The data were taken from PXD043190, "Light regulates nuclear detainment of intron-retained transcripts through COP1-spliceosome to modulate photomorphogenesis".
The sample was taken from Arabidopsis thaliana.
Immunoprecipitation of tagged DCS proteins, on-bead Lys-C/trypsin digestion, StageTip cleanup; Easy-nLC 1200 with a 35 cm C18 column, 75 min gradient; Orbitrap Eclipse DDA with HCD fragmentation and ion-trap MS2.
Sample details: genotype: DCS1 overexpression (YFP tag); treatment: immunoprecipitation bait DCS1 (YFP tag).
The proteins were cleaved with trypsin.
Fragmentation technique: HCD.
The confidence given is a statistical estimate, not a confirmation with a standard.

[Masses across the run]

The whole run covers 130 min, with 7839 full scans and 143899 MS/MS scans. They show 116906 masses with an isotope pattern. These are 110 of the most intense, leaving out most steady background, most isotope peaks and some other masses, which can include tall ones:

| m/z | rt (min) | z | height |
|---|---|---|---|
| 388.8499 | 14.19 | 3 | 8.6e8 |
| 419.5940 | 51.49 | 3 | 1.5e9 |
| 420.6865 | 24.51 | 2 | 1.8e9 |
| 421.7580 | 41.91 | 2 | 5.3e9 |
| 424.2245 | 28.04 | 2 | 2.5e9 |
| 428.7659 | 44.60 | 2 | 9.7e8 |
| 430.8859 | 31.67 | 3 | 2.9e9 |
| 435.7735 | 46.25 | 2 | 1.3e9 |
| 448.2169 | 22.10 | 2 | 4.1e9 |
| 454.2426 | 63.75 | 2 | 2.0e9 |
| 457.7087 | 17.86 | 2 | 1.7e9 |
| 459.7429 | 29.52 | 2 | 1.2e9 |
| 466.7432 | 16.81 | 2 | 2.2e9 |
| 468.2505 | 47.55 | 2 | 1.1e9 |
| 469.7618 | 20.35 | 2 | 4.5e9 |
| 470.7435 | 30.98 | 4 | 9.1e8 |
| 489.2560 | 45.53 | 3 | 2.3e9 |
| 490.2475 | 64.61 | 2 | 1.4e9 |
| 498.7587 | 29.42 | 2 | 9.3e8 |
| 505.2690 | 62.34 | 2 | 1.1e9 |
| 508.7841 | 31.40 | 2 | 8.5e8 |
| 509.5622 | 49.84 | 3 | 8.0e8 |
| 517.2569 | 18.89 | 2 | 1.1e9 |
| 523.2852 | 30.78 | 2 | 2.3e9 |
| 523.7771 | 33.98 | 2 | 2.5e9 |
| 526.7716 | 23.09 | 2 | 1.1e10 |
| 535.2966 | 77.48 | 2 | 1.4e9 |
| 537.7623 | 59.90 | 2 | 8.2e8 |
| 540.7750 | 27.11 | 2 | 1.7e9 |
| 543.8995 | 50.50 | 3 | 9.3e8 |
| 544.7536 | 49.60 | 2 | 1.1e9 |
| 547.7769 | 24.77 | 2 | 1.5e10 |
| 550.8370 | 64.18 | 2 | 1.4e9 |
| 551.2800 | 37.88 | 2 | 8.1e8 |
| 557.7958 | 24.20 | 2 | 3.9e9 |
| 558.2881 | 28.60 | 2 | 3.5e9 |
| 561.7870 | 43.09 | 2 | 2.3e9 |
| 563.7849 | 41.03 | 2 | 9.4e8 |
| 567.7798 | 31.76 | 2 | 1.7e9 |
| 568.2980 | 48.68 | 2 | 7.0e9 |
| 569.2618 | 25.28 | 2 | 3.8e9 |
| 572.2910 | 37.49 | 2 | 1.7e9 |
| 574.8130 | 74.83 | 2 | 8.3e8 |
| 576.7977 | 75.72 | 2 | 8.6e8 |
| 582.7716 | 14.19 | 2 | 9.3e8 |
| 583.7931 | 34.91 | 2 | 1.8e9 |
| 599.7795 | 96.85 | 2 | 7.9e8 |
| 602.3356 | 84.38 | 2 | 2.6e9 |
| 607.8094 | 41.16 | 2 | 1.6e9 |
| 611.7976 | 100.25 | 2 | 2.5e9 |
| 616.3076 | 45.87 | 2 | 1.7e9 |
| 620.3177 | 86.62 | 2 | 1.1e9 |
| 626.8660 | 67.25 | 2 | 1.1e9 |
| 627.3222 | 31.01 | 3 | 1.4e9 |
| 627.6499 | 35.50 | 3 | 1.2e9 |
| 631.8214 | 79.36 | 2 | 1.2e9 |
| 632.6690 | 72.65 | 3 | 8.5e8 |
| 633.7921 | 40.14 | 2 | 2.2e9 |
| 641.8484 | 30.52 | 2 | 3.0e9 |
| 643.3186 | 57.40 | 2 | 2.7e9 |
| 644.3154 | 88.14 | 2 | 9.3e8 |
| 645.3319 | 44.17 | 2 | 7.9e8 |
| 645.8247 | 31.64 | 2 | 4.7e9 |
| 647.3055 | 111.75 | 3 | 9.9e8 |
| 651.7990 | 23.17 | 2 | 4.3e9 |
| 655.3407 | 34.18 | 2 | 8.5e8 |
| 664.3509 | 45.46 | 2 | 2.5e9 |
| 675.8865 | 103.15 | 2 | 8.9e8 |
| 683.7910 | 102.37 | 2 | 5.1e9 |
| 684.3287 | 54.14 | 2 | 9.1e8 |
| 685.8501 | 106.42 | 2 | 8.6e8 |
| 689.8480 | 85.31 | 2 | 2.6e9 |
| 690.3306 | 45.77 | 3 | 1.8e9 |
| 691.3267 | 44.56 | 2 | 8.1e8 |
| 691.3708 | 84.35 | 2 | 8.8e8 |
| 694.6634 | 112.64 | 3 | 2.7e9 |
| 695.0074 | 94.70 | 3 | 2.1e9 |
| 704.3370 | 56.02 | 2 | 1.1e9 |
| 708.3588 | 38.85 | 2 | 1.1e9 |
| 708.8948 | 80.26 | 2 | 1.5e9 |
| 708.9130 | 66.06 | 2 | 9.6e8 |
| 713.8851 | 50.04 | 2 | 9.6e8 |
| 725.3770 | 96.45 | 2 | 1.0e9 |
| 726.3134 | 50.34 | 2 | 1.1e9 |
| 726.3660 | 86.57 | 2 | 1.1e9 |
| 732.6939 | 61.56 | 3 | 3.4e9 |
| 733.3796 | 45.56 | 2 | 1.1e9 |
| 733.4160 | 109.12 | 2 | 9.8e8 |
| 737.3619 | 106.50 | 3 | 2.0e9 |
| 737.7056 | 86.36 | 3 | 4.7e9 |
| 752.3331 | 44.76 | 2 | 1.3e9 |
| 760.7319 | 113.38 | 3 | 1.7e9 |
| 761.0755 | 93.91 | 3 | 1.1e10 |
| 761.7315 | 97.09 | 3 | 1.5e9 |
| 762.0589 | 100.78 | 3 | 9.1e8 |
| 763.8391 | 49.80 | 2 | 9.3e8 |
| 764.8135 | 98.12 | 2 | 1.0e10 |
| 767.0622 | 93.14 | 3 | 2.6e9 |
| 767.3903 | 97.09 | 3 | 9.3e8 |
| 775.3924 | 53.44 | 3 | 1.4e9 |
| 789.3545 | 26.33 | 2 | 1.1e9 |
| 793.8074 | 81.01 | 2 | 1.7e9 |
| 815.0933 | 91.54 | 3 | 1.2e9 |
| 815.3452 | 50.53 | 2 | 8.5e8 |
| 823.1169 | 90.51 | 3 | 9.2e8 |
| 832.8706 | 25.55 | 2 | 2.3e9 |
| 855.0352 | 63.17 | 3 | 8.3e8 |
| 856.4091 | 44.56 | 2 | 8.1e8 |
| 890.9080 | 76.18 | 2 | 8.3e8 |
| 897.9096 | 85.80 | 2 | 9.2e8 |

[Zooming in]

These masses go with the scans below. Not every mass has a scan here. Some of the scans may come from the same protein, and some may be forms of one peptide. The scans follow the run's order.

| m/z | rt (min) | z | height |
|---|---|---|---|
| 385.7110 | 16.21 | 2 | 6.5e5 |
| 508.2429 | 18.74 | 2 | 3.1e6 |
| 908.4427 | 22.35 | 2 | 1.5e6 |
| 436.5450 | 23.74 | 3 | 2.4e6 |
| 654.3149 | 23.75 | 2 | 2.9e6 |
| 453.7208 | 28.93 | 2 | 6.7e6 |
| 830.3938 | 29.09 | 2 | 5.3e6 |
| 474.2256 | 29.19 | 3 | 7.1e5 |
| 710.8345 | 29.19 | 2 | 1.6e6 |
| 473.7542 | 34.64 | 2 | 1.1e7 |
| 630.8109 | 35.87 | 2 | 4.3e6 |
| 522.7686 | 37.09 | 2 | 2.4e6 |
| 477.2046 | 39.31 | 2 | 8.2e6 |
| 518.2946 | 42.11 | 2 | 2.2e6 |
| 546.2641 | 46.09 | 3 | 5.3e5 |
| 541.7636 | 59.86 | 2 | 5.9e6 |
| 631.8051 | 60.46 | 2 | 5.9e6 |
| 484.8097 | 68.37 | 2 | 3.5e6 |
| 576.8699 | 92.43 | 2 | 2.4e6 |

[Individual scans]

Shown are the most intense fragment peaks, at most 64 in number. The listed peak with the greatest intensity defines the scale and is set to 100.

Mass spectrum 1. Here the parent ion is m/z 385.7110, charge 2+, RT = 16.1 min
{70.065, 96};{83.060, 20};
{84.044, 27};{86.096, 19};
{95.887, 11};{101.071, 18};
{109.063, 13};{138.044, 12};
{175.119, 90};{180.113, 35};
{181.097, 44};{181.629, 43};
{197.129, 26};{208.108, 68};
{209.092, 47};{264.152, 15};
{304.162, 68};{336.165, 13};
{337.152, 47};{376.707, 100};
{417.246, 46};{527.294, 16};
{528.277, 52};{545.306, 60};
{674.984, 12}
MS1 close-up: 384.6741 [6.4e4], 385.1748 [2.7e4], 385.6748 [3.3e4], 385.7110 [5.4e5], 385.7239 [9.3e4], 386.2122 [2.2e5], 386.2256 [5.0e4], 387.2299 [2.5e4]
Top candidate: unidentified

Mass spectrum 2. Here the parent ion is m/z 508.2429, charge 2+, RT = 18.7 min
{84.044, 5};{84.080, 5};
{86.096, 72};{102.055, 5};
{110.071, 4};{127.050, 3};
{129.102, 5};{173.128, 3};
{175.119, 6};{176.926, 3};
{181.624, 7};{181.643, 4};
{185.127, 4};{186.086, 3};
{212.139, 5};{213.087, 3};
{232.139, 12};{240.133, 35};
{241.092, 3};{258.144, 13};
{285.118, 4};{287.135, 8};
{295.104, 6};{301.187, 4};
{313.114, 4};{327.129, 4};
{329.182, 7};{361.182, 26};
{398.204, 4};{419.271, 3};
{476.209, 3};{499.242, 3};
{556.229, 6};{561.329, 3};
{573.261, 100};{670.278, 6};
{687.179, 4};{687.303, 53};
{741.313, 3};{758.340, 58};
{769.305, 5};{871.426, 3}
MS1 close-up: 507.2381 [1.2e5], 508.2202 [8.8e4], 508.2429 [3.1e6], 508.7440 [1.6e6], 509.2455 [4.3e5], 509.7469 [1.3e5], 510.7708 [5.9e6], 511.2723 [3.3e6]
Top candidate: GSIANPDEGR (99%)
Ion assignments: 175.119: y1; 232.139: y2; 361.182: y3; 476.209: y4; 573.261: y5; 287.135: y5(2+); 687.303: y6; 758.340: y7; 871.426: y8; 258.144: b3; 329.182: b4; 556.229: y5-NH3; 670.278: y6-NH3; 741.313: y7-NH3; 127.050: b2-H2O; 240.133: b3-H2O; 301.187: a4; 499.242: parent-H2O(2+); 185.127: internal-IA; 186.086: internal-AN; 213.087: internal-PD; 327.129: internal-NPD; 84.044: imm E-H2O; 86.096: imm L/I; 102.055: imm E

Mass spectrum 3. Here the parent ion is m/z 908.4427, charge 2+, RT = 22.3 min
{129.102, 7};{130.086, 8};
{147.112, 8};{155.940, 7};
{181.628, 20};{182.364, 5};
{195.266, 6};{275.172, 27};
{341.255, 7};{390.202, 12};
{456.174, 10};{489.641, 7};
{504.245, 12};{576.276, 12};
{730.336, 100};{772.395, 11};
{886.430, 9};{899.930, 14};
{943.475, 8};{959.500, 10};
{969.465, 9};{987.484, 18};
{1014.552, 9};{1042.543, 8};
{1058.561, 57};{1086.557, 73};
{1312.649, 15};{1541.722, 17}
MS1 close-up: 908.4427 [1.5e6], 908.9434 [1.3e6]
Top candidate: RSGSSTPVNTVPENDGAK (99%)
Ion assignments: 147.112: y1; 275.172: y3; 390.202: y4; 504.245: y5; 730.336: y7; 576.276: b6; 772.395: b8; 886.430: b9; 987.484: b10; 1086.557: b11; 1312.649: b13; 1541.722: b15; 129.102: y1-H2O; 130.086: y1-NH3; 969.465: b10-H2O; 1058.561: a11; 899.930: parent-NH3(2+); 456.174: internal-PEND

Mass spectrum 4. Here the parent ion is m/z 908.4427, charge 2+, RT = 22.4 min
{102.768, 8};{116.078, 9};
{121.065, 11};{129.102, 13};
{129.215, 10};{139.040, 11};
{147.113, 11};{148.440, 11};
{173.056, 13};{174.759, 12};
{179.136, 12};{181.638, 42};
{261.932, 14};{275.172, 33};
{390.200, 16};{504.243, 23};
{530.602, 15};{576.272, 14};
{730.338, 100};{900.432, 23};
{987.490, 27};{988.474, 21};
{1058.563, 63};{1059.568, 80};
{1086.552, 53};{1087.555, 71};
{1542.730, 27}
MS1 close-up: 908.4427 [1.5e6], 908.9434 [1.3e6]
Same precursor as scan 3 and at about the same time. Shared peaks include that scan's b6, b10, b11, y1, y3, y4, y5 and y7.
Top candidate: RSGSSTPVNTVPENDGAK (90%)
Ion assignments: 147.113: y1; 275.172: y3; 390.200: y4; 504.243: y5; 730.338: y7; 576.272: b6; 987.490: b10; 1086.552: b11; 129.102: y1-H2O; 1058.563: a11; 1059.568: a11 M+1; 1087.555: b11 M+1

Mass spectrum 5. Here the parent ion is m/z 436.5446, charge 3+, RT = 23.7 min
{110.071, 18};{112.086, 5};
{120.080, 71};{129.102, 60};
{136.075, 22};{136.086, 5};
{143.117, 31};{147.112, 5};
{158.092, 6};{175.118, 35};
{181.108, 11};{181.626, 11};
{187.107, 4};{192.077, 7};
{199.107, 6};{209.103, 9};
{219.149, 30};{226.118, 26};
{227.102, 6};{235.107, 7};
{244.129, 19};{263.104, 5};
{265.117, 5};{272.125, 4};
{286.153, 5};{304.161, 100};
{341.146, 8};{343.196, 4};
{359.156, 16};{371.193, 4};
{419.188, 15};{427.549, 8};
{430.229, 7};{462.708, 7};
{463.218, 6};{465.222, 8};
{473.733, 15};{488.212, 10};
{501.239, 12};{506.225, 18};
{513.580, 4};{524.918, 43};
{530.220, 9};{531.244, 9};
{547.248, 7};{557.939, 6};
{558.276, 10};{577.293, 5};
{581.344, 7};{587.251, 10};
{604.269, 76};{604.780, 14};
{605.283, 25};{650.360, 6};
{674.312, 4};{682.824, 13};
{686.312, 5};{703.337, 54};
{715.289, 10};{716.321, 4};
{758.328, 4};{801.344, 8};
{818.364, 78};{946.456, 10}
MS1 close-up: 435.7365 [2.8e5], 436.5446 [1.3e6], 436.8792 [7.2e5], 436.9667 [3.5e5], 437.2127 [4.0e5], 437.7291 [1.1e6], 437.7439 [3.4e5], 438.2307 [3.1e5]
Top candidate: VFDKDVGQDER (99%)
Ion assignments: 175.118: y1; 304.161: y2; 419.188: y3; 547.248: y4; 604.269: y5; 703.337: y6; 818.364: y7; 946.456: y8; 473.733: y8(2+); 531.244: y9(2+); 604.780: y10(2+); 158.092: y1-NH3; 286.153: y2-H2O; 530.220: y4-NH3; 686.312: y6-NH3; 801.344: y7-NH3; 465.222: y8-NH3(2+); 219.149: a2; 235.107: internal-FD-CO; 244.129: internal-DK; 263.104: internal-FD; 272.125: internal-DVG; 343.196: internal-KDV; 359.156: internal-DKD; 506.225: internal-FDKD; 112.086: imm R-NH3; 120.080: imm F

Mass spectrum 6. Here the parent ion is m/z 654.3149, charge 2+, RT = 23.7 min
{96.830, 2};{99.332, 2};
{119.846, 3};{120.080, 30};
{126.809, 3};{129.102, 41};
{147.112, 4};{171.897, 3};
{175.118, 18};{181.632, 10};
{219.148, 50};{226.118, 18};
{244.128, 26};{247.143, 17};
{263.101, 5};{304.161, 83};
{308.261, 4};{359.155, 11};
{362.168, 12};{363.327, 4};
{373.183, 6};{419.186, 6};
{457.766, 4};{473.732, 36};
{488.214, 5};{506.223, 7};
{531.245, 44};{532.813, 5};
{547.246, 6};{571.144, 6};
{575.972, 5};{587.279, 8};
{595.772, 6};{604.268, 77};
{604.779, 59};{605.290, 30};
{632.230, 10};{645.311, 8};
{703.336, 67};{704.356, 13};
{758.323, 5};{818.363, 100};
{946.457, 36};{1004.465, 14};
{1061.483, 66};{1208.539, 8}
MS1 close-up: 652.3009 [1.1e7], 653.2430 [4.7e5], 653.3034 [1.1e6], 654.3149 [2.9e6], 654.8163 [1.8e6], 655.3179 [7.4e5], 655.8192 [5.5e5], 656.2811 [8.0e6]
The same neutral mass as scan 5, at another charge and at about the same time. Shared peaks include that scan's y4, y5, y6, y7, y8, y8(2+), y9(2+) and y10(2+).
Top candidate: VFDKDVGQDER (99%)
Ion assignments: 175.118: y1; 304.161: y2; 419.186: y3; 547.246: y4; 604.268: y5; 703.336: y6; 818.363: y7; 946.457: y8; 473.732: y8(2+); 1061.483: y9; 531.245: y9(2+); 604.779: y10(2+); 247.143: b2; 362.168: b3; 605.290: b5; 704.356: b6; 1004.465: b9; 595.772: y10-H2O(2+); 587.279: b5-H2O; 219.148: a2; 645.311: parent-H2O(2+); 244.128: internal-DK; 263.101: internal-FD; 359.155: internal-DKD; 506.223: internal-FDKD; 120.080: imm F

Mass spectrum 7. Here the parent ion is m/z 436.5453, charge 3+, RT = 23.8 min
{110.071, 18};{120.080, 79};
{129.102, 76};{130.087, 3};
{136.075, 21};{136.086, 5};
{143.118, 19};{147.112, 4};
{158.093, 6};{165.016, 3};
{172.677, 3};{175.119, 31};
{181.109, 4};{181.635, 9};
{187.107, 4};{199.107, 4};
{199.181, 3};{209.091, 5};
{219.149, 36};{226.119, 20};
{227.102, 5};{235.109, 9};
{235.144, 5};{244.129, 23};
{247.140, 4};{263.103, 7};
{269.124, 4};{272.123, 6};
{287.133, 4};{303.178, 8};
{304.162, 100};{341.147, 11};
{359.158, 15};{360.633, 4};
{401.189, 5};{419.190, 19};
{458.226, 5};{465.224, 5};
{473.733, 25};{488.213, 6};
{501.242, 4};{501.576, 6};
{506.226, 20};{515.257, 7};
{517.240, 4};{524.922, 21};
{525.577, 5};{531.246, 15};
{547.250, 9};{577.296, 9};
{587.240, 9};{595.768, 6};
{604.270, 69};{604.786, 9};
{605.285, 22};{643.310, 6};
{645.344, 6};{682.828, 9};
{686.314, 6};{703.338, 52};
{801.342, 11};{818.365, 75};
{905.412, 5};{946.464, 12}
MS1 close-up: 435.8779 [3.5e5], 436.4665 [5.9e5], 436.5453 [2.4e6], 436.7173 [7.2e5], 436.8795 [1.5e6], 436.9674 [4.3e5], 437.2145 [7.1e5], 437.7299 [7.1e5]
Same neutral mass as scan 6, at another charge and at about the same time. Shared peaks include scan 6's y4, y5, y6, y7, y8, y8(2+), y9(2+) and y10(2+).
Top candidate: VFDKDVGQDER (99%)
Ion assignments: 175.119: y1; 304.162: y2; 419.190: y3; 547.250: y4; 604.270: y5; 703.338: y6; 818.365: y7; 946.464: y8; 473.733: y8(2+); 531.246: y9(2+); 604.786: y10(2+); 247.140: b2; 158.093: y1-NH3; 287.133: y2-NH3; 587.240: y5-NH3; 686.314: y6-NH3; 801.342: y7-NH3; 465.224: y8-NH3(2+); 219.149: a2; 235.109: internal-FD-CO; 244.129: internal-DK; 263.103: internal-FD; 272.123: internal-DVG; 359.158: internal-DKD; 458.226: internal-DKDV; 506.226: internal-FDKD; 120.080: imm F

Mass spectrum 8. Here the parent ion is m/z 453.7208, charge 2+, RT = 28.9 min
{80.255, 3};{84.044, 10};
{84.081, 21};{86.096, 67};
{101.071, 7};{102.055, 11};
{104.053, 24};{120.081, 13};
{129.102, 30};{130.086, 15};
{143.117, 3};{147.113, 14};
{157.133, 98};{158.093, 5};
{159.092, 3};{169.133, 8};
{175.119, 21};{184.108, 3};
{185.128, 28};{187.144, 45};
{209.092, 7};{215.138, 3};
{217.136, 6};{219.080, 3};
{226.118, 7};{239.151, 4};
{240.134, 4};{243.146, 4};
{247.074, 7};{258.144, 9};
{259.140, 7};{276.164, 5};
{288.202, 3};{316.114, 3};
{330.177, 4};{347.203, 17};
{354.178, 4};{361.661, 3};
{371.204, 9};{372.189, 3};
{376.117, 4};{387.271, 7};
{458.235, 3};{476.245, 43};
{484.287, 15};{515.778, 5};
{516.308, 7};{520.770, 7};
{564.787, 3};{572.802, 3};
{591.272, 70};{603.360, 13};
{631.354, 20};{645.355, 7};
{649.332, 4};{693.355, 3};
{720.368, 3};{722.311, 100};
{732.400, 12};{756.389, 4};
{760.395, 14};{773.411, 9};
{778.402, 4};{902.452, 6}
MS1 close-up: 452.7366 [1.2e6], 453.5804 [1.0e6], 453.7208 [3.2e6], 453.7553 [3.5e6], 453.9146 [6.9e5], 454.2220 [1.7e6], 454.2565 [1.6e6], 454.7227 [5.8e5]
Top candidate: ALMDEATR (99%)
Ion assignments: 175.119: y1; 276.164: y2; 347.203: y3; 476.245: y4; 591.272: y5; 722.311: y6; 361.661: y6(2+); 185.128: b2; 158.093: y1-NH3; 259.140: y2-NH3; 330.177: y3-NH3; 458.235: y4-H2O; 157.133: a2; 219.080: internal-MD-CO; 247.074: internal-MD; 316.114: internal-DEA; 376.117: internal-MDE; 84.044: imm E-H2O; 86.096: imm L/I; 102.055: imm E; 104.053: imm M

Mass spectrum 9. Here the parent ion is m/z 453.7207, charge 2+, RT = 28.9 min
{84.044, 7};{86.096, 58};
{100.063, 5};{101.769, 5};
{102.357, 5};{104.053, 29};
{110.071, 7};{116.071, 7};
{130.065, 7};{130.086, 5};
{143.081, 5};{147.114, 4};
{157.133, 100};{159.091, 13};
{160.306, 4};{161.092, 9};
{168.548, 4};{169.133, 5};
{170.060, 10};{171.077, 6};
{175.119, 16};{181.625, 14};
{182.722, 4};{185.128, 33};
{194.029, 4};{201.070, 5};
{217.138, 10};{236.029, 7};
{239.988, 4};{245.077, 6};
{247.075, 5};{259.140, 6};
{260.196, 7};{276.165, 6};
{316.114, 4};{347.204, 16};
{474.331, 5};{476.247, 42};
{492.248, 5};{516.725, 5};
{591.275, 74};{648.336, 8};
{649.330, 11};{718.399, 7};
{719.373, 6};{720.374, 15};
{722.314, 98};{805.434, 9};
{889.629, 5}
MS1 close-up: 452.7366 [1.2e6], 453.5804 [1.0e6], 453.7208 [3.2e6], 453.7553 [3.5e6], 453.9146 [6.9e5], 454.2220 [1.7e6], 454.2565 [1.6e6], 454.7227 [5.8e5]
The same precursor as scan 8 and at about the same time. The peaks in common include scan 8's b2, y1, y2, y3, y4, y5 and y6.
Top candidate: ALMDEATR (99%)
Ion assignments: 175.119: y1; 276.165: y2; 347.204: y3; 476.247: y4; 591.275: y5; 722.314: y6; 185.128: b2; 259.140: y2-NH3; 157.133: a2; 245.077: internal-DE; 247.075: internal-MD; 316.114: internal-DEA; 84.044: imm E-H2O; 86.096: imm L/I; 104.053: imm M

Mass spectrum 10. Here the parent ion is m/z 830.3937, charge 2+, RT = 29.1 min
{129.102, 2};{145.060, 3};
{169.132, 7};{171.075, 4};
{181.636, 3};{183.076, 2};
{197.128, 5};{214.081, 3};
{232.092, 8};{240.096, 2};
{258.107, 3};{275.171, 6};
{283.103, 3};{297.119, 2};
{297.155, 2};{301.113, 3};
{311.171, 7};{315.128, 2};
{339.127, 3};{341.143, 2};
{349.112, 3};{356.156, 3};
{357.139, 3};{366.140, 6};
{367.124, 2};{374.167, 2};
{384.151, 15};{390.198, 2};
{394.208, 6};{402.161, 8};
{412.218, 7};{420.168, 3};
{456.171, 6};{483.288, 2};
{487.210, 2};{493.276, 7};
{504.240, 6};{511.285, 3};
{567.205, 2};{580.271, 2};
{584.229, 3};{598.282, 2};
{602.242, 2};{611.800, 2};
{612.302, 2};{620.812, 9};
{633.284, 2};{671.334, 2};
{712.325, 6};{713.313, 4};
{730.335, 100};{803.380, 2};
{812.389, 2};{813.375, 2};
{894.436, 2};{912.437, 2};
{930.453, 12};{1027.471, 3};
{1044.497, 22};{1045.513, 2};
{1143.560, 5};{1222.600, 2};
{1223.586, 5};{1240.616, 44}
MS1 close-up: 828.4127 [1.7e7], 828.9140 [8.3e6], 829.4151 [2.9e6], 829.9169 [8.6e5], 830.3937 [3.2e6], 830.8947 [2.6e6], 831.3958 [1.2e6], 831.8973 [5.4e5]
Compared with scan 3, this peptide measures about 156.10 Da lighter. The peaks in common include scan 3's y3, y4 and y5. Shifted by that mass: scan 3's b6 to 420.168 (b5 here), b9 to 730.335 (b8 here), b11 to 930.453 (b10 here).
Top candidate: SGSSTPVNTVPENDGAK (99%)
Ion assignments: 275.171: y3; 390.198: y4; 504.240: y5; 633.284: y6; 1044.497: y10; 1143.560: y11; 1240.616: y12; 620.812: y12(2+); 671.334: y13(2+); 145.060: b2; 232.092: b3; 420.168: b5; 730.335: b8; 930.453: b10; 129.102: y1-H2O; 487.210: y5-NH3; 1027.471: y10-NH3; 1222.600: y12-H2O; 1223.586: y12-NH3; 611.800: y12-H2O(2+); 612.302: y12-NH3(2+); 214.081: b3-H2O; 301.113: b4-H2O; 402.161: b5-H2O; 598.282: b7-H2O; 712.325: b8-H2O; 713.313: b8-NH3; 813.375: b9-H2O; 912.437: b10-H2O; 169.132: internal-PV-CO; 197.128: internal-PV; 311.171: internal-PVN; 341.143: internal-PEN; 412.218: internal-TPVN; 456.171: internal-PEND; 511.285: internal-PVNTV; 584.229: internal-PENDGA

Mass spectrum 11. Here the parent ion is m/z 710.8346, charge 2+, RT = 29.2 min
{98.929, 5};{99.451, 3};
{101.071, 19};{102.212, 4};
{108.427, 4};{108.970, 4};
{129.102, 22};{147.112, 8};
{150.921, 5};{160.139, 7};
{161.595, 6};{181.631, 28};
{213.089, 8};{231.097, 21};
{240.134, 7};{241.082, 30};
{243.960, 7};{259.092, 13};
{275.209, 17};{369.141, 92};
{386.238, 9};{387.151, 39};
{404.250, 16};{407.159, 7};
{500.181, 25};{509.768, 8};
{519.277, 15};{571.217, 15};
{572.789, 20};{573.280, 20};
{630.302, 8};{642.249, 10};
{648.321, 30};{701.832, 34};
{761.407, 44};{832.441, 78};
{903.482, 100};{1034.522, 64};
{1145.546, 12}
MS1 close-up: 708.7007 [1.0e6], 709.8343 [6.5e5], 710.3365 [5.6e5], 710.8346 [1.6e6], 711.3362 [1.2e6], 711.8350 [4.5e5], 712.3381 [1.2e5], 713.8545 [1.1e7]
Top candidate: EEQMAALEDEKK (99%)
Ion assignments: 147.112: y1; 275.209: y2; 404.250: y3; 519.277: y4; 648.321: y5; 761.407: y6; 832.441: y7; 903.482: y8; 1034.522: y9; 259.092: b2; 387.151: b3; 129.102: y1-H2O; 386.238: y3-H2O; 630.302: y5-H2O; 1145.546: y10-NH3; 572.789: y10-H2O(2+); 573.280: y10-NH3(2+); 241.082: b2-H2O; 369.141: b3-H2O; 500.181: b4-H2O; 571.217: b5-H2O; 642.249: b6-H2O; 231.097: a2; 701.832: parent-H2O(2+); 101.071: imm Q

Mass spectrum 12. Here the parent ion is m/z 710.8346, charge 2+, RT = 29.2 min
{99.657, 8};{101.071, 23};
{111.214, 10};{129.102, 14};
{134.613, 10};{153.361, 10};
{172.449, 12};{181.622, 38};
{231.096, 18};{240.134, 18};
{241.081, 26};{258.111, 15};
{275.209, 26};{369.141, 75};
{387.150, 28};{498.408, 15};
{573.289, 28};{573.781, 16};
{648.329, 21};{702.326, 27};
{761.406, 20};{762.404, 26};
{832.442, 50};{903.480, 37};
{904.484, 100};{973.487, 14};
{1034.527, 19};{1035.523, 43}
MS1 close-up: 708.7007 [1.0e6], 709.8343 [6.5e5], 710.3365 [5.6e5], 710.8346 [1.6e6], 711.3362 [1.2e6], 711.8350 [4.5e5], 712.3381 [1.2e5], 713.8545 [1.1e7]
Same precursor as scan 11 and at about the same time. Shared peaks include scan 11's b3, y2, y5, y6, y7, y8 and y9.
Top candidate: EEQMAALEDEKK (99%)
Ion assignments: 275.209: y2; 648.329: y5; 761.406: y6; 832.442: y7; 903.480: y8; 1034.527: y9; 387.150: b3; 129.102: y1-H2O; 573.289: y10-NH3(2+); 241.081: b2-H2O; 369.141: b3-H2O; 231.096: a2; 702.326: parent-NH3(2+); 258.111: internal-EQ; 101.071: imm Q

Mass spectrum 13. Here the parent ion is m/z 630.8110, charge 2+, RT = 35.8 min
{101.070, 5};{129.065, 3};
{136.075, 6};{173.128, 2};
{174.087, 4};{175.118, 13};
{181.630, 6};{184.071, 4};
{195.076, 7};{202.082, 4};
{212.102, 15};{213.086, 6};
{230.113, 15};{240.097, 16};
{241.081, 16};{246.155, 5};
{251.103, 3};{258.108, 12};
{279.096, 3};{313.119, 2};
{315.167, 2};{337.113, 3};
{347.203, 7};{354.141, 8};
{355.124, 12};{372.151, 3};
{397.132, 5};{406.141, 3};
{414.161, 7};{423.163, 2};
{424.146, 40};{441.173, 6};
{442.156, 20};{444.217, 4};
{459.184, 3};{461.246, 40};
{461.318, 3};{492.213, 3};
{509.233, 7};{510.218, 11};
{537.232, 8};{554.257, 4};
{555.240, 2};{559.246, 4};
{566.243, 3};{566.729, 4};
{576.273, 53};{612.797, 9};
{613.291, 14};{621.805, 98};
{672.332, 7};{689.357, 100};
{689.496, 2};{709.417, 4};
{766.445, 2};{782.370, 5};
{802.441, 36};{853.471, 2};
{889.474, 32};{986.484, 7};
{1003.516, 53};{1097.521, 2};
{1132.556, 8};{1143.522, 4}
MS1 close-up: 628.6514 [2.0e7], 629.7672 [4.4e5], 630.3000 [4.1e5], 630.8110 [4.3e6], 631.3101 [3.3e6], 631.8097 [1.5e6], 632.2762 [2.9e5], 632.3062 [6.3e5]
Top candidate: QENSLLDNTAR (99%)
Ion assignments: 175.118: y1; 246.155: y2; 347.203: y3; 461.246: y4; 576.273: y5; 689.357: y6; 802.441: y7; 889.474: y8; 1003.516: y9; 1132.556: y10; 258.108: b2; 372.151: b3; 459.184: b4; 444.217: y4-NH3; 559.246: y5-NH3; 672.332: y6-NH3; 986.484: y9-NH3; 240.097: b2-H2O; 241.081: b2-NH3; 354.141: b3-H2O; 355.124: b3-NH3; 441.173: b4-H2O; 442.156: b4-NH3; 554.257: b5-H2O; 555.240: b5-NH3; 782.370: b7-H2O; 101.070: a1; 230.113: a2; 621.805: parent-H2O(2+); 174.087: internal-NS-CO; 184.071: internal-NS-H2O; 202.082: internal-NS; 315.167: internal-NSL

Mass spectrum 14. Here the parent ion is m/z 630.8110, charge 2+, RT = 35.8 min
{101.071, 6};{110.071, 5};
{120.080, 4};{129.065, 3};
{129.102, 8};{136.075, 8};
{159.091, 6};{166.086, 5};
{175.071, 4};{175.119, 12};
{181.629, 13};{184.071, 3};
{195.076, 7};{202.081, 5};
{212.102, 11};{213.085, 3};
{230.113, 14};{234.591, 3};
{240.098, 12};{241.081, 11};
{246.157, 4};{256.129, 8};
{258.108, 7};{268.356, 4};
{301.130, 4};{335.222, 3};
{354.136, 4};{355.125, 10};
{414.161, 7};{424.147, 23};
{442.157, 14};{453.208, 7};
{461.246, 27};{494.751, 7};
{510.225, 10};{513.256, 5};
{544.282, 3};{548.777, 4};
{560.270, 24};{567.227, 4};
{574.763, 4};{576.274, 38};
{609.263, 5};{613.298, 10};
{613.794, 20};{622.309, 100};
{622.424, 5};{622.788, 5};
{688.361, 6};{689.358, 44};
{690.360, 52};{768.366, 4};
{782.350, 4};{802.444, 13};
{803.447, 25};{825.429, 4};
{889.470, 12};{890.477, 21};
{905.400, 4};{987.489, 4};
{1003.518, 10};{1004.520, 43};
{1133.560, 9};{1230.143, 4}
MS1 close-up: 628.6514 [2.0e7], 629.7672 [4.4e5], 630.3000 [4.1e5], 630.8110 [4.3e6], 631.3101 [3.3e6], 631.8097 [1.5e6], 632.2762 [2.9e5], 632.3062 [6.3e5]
Same precursor as scan 13 and at about the same time. Recurring here: scan 13's y1, y2, y4, y5, y6, y7, y8 and y9.
Top candidate: QENSLLDNTAR (99%)
Ion assignments: 175.119: y1; 246.157: y2; 461.246: y4; 576.274: y5; 689.358: y6; 802.444: y7; 889.470: y8; 1003.518: y9; 258.108: b2; 240.098: b2-H2O; 241.081: b2-NH3; 355.125: b3-NH3; 442.157: b4-NH3; 101.071: a1; 230.113: a2; 184.071: internal-NS-H2O; 202.081: internal-NS

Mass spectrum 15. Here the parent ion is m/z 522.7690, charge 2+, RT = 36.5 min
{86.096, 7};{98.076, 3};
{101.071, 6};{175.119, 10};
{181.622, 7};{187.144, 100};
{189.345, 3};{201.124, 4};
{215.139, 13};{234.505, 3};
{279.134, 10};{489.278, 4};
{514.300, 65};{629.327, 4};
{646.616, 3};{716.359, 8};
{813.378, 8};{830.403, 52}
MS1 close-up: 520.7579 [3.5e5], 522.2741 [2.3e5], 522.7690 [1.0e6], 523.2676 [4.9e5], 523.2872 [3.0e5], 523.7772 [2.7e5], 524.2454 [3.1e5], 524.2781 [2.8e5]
Top candidate: TINSDPLER (99%)
Ion assignments: 175.119: y1; 514.300: y4; 629.327: y5; 716.359: y6; 830.403: y7; 215.139: b2; 813.378: y7-NH3; 187.144: a2; 86.096: imm L/I

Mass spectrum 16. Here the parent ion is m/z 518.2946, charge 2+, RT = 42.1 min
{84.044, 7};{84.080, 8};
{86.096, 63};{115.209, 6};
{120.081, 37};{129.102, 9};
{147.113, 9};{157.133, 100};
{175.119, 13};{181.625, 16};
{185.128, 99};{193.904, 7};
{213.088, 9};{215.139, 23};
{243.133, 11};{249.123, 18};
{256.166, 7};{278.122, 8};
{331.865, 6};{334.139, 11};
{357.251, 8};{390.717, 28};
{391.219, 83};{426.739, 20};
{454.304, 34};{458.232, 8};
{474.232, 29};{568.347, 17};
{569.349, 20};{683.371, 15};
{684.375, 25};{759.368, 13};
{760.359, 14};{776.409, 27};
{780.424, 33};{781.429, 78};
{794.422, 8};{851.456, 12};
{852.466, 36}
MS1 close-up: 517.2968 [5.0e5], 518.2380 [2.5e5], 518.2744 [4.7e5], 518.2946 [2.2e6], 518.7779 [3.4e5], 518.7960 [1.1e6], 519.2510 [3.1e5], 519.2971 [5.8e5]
Top candidate: ALAPDNPPLK (99%)
Ion assignments: 147.113: y1; 357.251: y3; 454.304: y4; 568.347: y5; 683.371: y6; 780.424: y7; 390.717: y7(2+); 851.456: y8; 185.128: b2; 256.166: b3; 129.102: y1-H2O; 759.368: b8-NH3; 157.133: a2; 213.088: internal-PD; 84.080: imm K-NH3; 86.096: imm L/I

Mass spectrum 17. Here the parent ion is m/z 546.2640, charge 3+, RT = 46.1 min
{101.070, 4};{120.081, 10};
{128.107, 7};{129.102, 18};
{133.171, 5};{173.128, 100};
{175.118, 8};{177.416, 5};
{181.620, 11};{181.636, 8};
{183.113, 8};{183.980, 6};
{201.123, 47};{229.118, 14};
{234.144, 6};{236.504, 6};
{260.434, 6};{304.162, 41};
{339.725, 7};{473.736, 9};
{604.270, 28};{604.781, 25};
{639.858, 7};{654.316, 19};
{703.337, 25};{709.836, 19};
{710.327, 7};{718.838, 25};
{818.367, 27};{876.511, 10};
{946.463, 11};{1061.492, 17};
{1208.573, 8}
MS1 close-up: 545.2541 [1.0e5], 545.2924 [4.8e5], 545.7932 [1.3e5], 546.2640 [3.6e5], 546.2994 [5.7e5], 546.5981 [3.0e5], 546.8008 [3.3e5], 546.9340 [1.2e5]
Compared with scan 6, the neutral mass is about 329.15 Da heavier. Shared peaks include scan 6's y2, y5, y6, y7, y8, y8(2+), y9 and y10(2+).
Top candidate: TVEVFDKDVGQDER (99%)
Ion assignments: 175.118: y1; 304.162: y2; 604.270: y5; 703.337: y6; 818.367: y7; 946.463: y8; 473.736: y8(2+); 1061.492: y9; 604.781: y10(2+); 654.316: y11(2+); 718.838: y12(2+); 201.123: b2; 709.836: y12-H2O(2+); 710.327: y12-NH3(2+); 183.113: b2-H2O; 173.128: a2; 229.118: internal-VE; 101.070: imm Q; 120.081: imm F

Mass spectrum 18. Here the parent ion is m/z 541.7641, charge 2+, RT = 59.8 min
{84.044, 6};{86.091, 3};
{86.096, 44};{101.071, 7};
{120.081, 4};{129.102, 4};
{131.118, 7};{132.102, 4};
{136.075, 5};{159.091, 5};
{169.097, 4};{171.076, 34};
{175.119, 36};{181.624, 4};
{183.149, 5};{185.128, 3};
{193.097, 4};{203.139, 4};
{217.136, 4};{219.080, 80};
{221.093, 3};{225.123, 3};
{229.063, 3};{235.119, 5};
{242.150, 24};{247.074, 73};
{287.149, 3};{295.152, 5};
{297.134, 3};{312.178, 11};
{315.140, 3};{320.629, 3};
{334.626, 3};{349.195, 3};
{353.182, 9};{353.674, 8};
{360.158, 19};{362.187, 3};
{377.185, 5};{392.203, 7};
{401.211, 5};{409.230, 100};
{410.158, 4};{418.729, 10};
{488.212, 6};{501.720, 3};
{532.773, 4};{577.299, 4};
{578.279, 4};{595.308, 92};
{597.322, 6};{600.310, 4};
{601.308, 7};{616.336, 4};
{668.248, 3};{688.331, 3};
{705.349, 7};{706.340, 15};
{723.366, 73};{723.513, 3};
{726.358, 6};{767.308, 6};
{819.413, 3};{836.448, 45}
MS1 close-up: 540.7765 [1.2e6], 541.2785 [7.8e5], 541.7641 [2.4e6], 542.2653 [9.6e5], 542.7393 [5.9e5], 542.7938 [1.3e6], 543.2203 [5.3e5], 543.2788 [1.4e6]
Top candidate: DMLQWPHR (99%)
Ion assignments: 175.119: y1; 312.178: y2; 409.230: y3; 595.308: y4; 723.366: y5; 362.187: y5(2+); 836.448: y6; 418.729: y6(2+); 247.074: b2; 360.158: b3; 488.212: b4; 295.152: y2-NH3; 392.203: y3-NH3; 577.299: y4-H2O; 578.279: y4-NH3; 706.340: y5-NH3; 353.674: y5-NH3(2+); 229.063: b2-H2O; 219.080: a2; 235.119: internal-PH; 242.150: internal-LQ; 84.044: imm Q-NH3; 86.096: imm L/I; 101.071: imm Q; 159.091: imm W

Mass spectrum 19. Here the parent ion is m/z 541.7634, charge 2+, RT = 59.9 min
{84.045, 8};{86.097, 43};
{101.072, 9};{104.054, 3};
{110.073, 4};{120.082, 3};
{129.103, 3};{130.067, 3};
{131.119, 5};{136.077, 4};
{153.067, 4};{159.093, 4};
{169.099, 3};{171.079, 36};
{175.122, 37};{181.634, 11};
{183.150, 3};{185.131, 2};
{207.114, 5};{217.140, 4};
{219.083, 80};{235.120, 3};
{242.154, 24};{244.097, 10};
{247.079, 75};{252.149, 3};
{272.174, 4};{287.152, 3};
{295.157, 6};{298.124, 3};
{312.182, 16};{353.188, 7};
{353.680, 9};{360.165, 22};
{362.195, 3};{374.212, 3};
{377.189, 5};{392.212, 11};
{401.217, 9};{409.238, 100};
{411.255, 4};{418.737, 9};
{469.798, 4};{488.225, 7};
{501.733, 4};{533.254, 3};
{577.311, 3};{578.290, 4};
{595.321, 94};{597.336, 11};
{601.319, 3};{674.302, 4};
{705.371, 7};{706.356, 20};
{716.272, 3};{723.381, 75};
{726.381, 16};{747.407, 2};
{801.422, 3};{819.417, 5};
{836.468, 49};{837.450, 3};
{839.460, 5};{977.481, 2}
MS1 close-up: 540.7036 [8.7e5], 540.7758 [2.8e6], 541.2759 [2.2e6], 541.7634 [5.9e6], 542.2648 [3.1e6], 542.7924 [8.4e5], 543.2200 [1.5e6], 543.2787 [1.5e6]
Same precursor as scan 18 and at about the same time. Recurring here: scan 18's y1, y2, y3, y4, y5, y5(2+), y6 and y6(2+).
Top candidate: DMLQWPHR (99%)
Ion assignments: 175.122: y1; 312.182: y2; 409.238: y3; 595.321: y4; 723.381: y5; 362.195: y5(2+); 836.468: y6; 418.737: y6(2+); 247.079: b2; 360.165: b3; 488.225: b4; 674.302: b5; 295.157: y2-NH3; 392.212: y3-NH3; 577.311: y4-H2O; 578.290: y4-NH3; 706.356: y5-NH3; 353.680: y5-NH3(2+); 219.083: a2; 533.254: parent-NH3(2+); 242.154: internal-LQ; 84.045: imm Q-NH3; 86.097: imm L/I; 101.072: imm Q; 104.054: imm M; 110.073: imm H; 159.093: imm W

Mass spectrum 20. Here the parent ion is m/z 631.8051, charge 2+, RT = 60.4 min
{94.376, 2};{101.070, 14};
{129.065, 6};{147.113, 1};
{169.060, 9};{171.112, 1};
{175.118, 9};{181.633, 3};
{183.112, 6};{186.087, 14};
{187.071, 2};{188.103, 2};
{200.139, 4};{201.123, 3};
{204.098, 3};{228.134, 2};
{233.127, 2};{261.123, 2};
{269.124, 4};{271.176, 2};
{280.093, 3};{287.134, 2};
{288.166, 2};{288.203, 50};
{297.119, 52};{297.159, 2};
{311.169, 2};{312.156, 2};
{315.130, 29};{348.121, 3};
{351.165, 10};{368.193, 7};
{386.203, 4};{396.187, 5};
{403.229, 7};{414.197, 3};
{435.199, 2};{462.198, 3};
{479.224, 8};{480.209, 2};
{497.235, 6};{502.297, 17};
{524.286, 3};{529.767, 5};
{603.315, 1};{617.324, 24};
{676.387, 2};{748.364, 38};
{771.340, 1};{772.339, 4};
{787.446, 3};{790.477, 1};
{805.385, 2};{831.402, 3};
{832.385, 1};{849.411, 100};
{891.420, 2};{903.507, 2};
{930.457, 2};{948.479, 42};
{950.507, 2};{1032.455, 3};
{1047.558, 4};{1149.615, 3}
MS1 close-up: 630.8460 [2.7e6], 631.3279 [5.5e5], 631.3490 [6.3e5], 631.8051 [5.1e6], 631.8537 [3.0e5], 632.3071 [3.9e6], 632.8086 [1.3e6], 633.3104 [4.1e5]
Top candidate: EGQVTMDVDLR (99%)
Ion assignments: 175.118: y1; 288.203: y2; 403.229: y3; 502.297: y4; 617.324: y5; 748.364: y6; 849.411: y7; 948.479: y8; 187.071: b2; 315.130: b3; 414.197: b4; 271.176: y2-NH3; 386.203: y3-NH3; 831.402: y7-H2O; 832.385: y7-NH3; 529.767: y9-H2O(2+); 169.060: b2-H2O; 297.119: b3-H2O; 396.187: b4-H2O; 497.235: b5-H2O; 287.134: a3; 183.112: internal-VT-H2O; 186.087: internal-GQ; 200.139: internal-QV-CO; 201.123: internal-VT; 228.134: internal-QV; 348.121: internal-TMD; 101.070: imm Q

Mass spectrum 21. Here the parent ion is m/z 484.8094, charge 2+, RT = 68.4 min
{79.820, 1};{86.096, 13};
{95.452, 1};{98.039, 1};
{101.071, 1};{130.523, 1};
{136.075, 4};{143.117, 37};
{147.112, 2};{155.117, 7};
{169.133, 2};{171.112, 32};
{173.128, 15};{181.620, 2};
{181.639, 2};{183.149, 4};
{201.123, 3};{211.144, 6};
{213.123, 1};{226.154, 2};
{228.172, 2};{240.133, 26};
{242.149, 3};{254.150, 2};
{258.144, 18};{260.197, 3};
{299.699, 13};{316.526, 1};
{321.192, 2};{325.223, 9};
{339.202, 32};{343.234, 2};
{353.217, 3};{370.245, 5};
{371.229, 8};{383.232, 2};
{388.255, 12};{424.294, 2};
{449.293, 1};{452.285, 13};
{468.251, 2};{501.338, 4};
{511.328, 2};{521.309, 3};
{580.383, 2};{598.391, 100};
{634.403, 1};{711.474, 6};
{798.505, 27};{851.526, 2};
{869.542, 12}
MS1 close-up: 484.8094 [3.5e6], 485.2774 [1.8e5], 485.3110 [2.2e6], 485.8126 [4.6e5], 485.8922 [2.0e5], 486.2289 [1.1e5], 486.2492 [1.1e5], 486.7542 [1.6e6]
Top candidate: VASIPIQLK (99%)
Ion assignments: 147.112: y1; 260.197: y2; 388.255: y3; 501.338: y4; 598.391: y5; 299.699: y5(2+); 711.474: y6; 798.505: y7; 869.542: y8; 171.112: b2; 258.144: b3; 371.229: b4; 370.245: y3-H2O; 851.526: y8-H2O; 240.133: b3-H2O; 353.217: b4-H2O; 143.117: a2; 343.234: a4; 173.128: internal-SI-CO; 183.149: internal-IP-CO; 201.123: internal-SI; 211.144: internal-IP; 242.149: internal-IQ; 339.202: internal-PIQ; 452.285: internal-IPIQ; 86.096: imm L/I; 101.071: imm Q

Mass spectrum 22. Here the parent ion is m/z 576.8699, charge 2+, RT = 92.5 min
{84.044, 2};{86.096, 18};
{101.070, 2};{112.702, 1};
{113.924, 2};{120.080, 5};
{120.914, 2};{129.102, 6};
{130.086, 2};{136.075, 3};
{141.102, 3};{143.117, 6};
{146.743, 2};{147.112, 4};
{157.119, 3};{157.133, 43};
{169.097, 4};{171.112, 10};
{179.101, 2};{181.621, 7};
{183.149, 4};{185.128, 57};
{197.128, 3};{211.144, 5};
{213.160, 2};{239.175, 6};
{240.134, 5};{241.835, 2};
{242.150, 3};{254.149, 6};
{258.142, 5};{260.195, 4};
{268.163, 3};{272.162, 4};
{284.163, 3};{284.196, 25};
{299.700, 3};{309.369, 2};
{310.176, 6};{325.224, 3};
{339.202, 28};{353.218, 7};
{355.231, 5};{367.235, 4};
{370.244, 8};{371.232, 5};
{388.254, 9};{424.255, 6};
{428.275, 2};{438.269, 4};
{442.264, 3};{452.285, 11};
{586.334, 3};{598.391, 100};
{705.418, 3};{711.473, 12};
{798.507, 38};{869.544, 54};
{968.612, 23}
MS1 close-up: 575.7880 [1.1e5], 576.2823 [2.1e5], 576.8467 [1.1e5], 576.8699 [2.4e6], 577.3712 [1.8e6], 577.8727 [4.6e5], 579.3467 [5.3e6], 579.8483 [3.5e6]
Relative to scan 21, this peptide measures about 184.12 Da heavier. The peaks in common include that scan's y1, y2, y3, y5, y5(2+), y6, y7 and y8. Moved by the same mass: that scan's b2 to 355.231 (b4 here), b3 to 442.264 (b5 here).
Top candidate: ALVASIPIQLK (99%)
Ion assignments: 147.112: y1; 260.195: y2; 388.254: y3; 598.391: y5; 299.700: y5(2+); 711.473: y6; 798.507: y7; 869.544: y8; 968.612: y9; 185.128: b2; 284.196: b3; 355.231: b4; 442.264: b5; 129.102: y1-H2O; 130.086: y1-NH3; 370.244: y3-H2O; 371.232: y3-NH3; 424.255: b5-H2O; 157.133: a2; 143.117: internal-VA-CO; 171.112: internal-VA; 183.149: internal-IP-CO; 211.144: internal-IP; 213.160: internal-LV; 240.134: internal-VAS-H2O; 242.150: internal-IQ; 254.149: internal-ASI-H2O; 258.142: internal-VAS; 272.162: internal-ASI; 339.202: internal-PIQ; 452.285: internal-IPIQ; 84.044: imm Q-NH3; 86.096: imm L/I; 101.070: imm Q

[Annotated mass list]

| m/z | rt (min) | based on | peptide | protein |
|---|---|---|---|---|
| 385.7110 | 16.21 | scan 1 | not assigned | - |
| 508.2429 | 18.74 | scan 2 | GSIANPDEGR | PGI1 |
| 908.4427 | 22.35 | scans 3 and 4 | RSGSSTPVNTVPENDGAK | CLB |
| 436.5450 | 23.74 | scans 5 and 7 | VFDKDVGQDER | CLB |
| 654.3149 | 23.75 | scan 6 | VFDKDVGQDER | CLB |
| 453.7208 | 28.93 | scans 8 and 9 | ALMDEATR | PGI1 |
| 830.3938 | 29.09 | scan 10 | SGSSTPVNTVPENDGAK | CLB |
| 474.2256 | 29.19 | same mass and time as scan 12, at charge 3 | EEQMAALEDEKK | CLB |
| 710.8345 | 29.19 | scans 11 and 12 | EEQMAALEDEKK | CLB |
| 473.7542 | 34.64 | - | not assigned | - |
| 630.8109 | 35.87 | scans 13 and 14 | QENSLLDNTAR | PGI1 |
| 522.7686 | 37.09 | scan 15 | TINSDPLER | F13K23.5 |
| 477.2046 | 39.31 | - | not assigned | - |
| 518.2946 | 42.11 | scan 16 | ALAPDNPPLK | PGI1 |
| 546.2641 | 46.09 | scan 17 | TVEVFDKDVGQDER | CLB |
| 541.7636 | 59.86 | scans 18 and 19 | DMLQWPHR | CLB |
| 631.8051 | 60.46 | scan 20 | EGQVTMDVDLR | CLB |
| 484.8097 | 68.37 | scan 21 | VASIPIQLK | CLB |
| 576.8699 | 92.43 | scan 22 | ALVASIPIQLK | CLB |

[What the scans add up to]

- Scans 2, 8, 9, 13, 14 and 16: 4 peptides of Glucose-6-phosphate isomerase 1, chloroplastic (PGI1, Q8H103). These scans cover residues 124-133, 205-214, 281-291 and 335-342 of its 613 residues.
- Scans 3, 4, 5, 6, 7, 10, 11, 12, 17, 18, 19, 20, 21 and 22: 9 peptides of Calcium-dependent lipid-binding protein (CLB, Q9LEX1). These scans cover residues 135-145, 158-168, 235-242, 328-341, 394-405 and 491-508 of its 510 residues.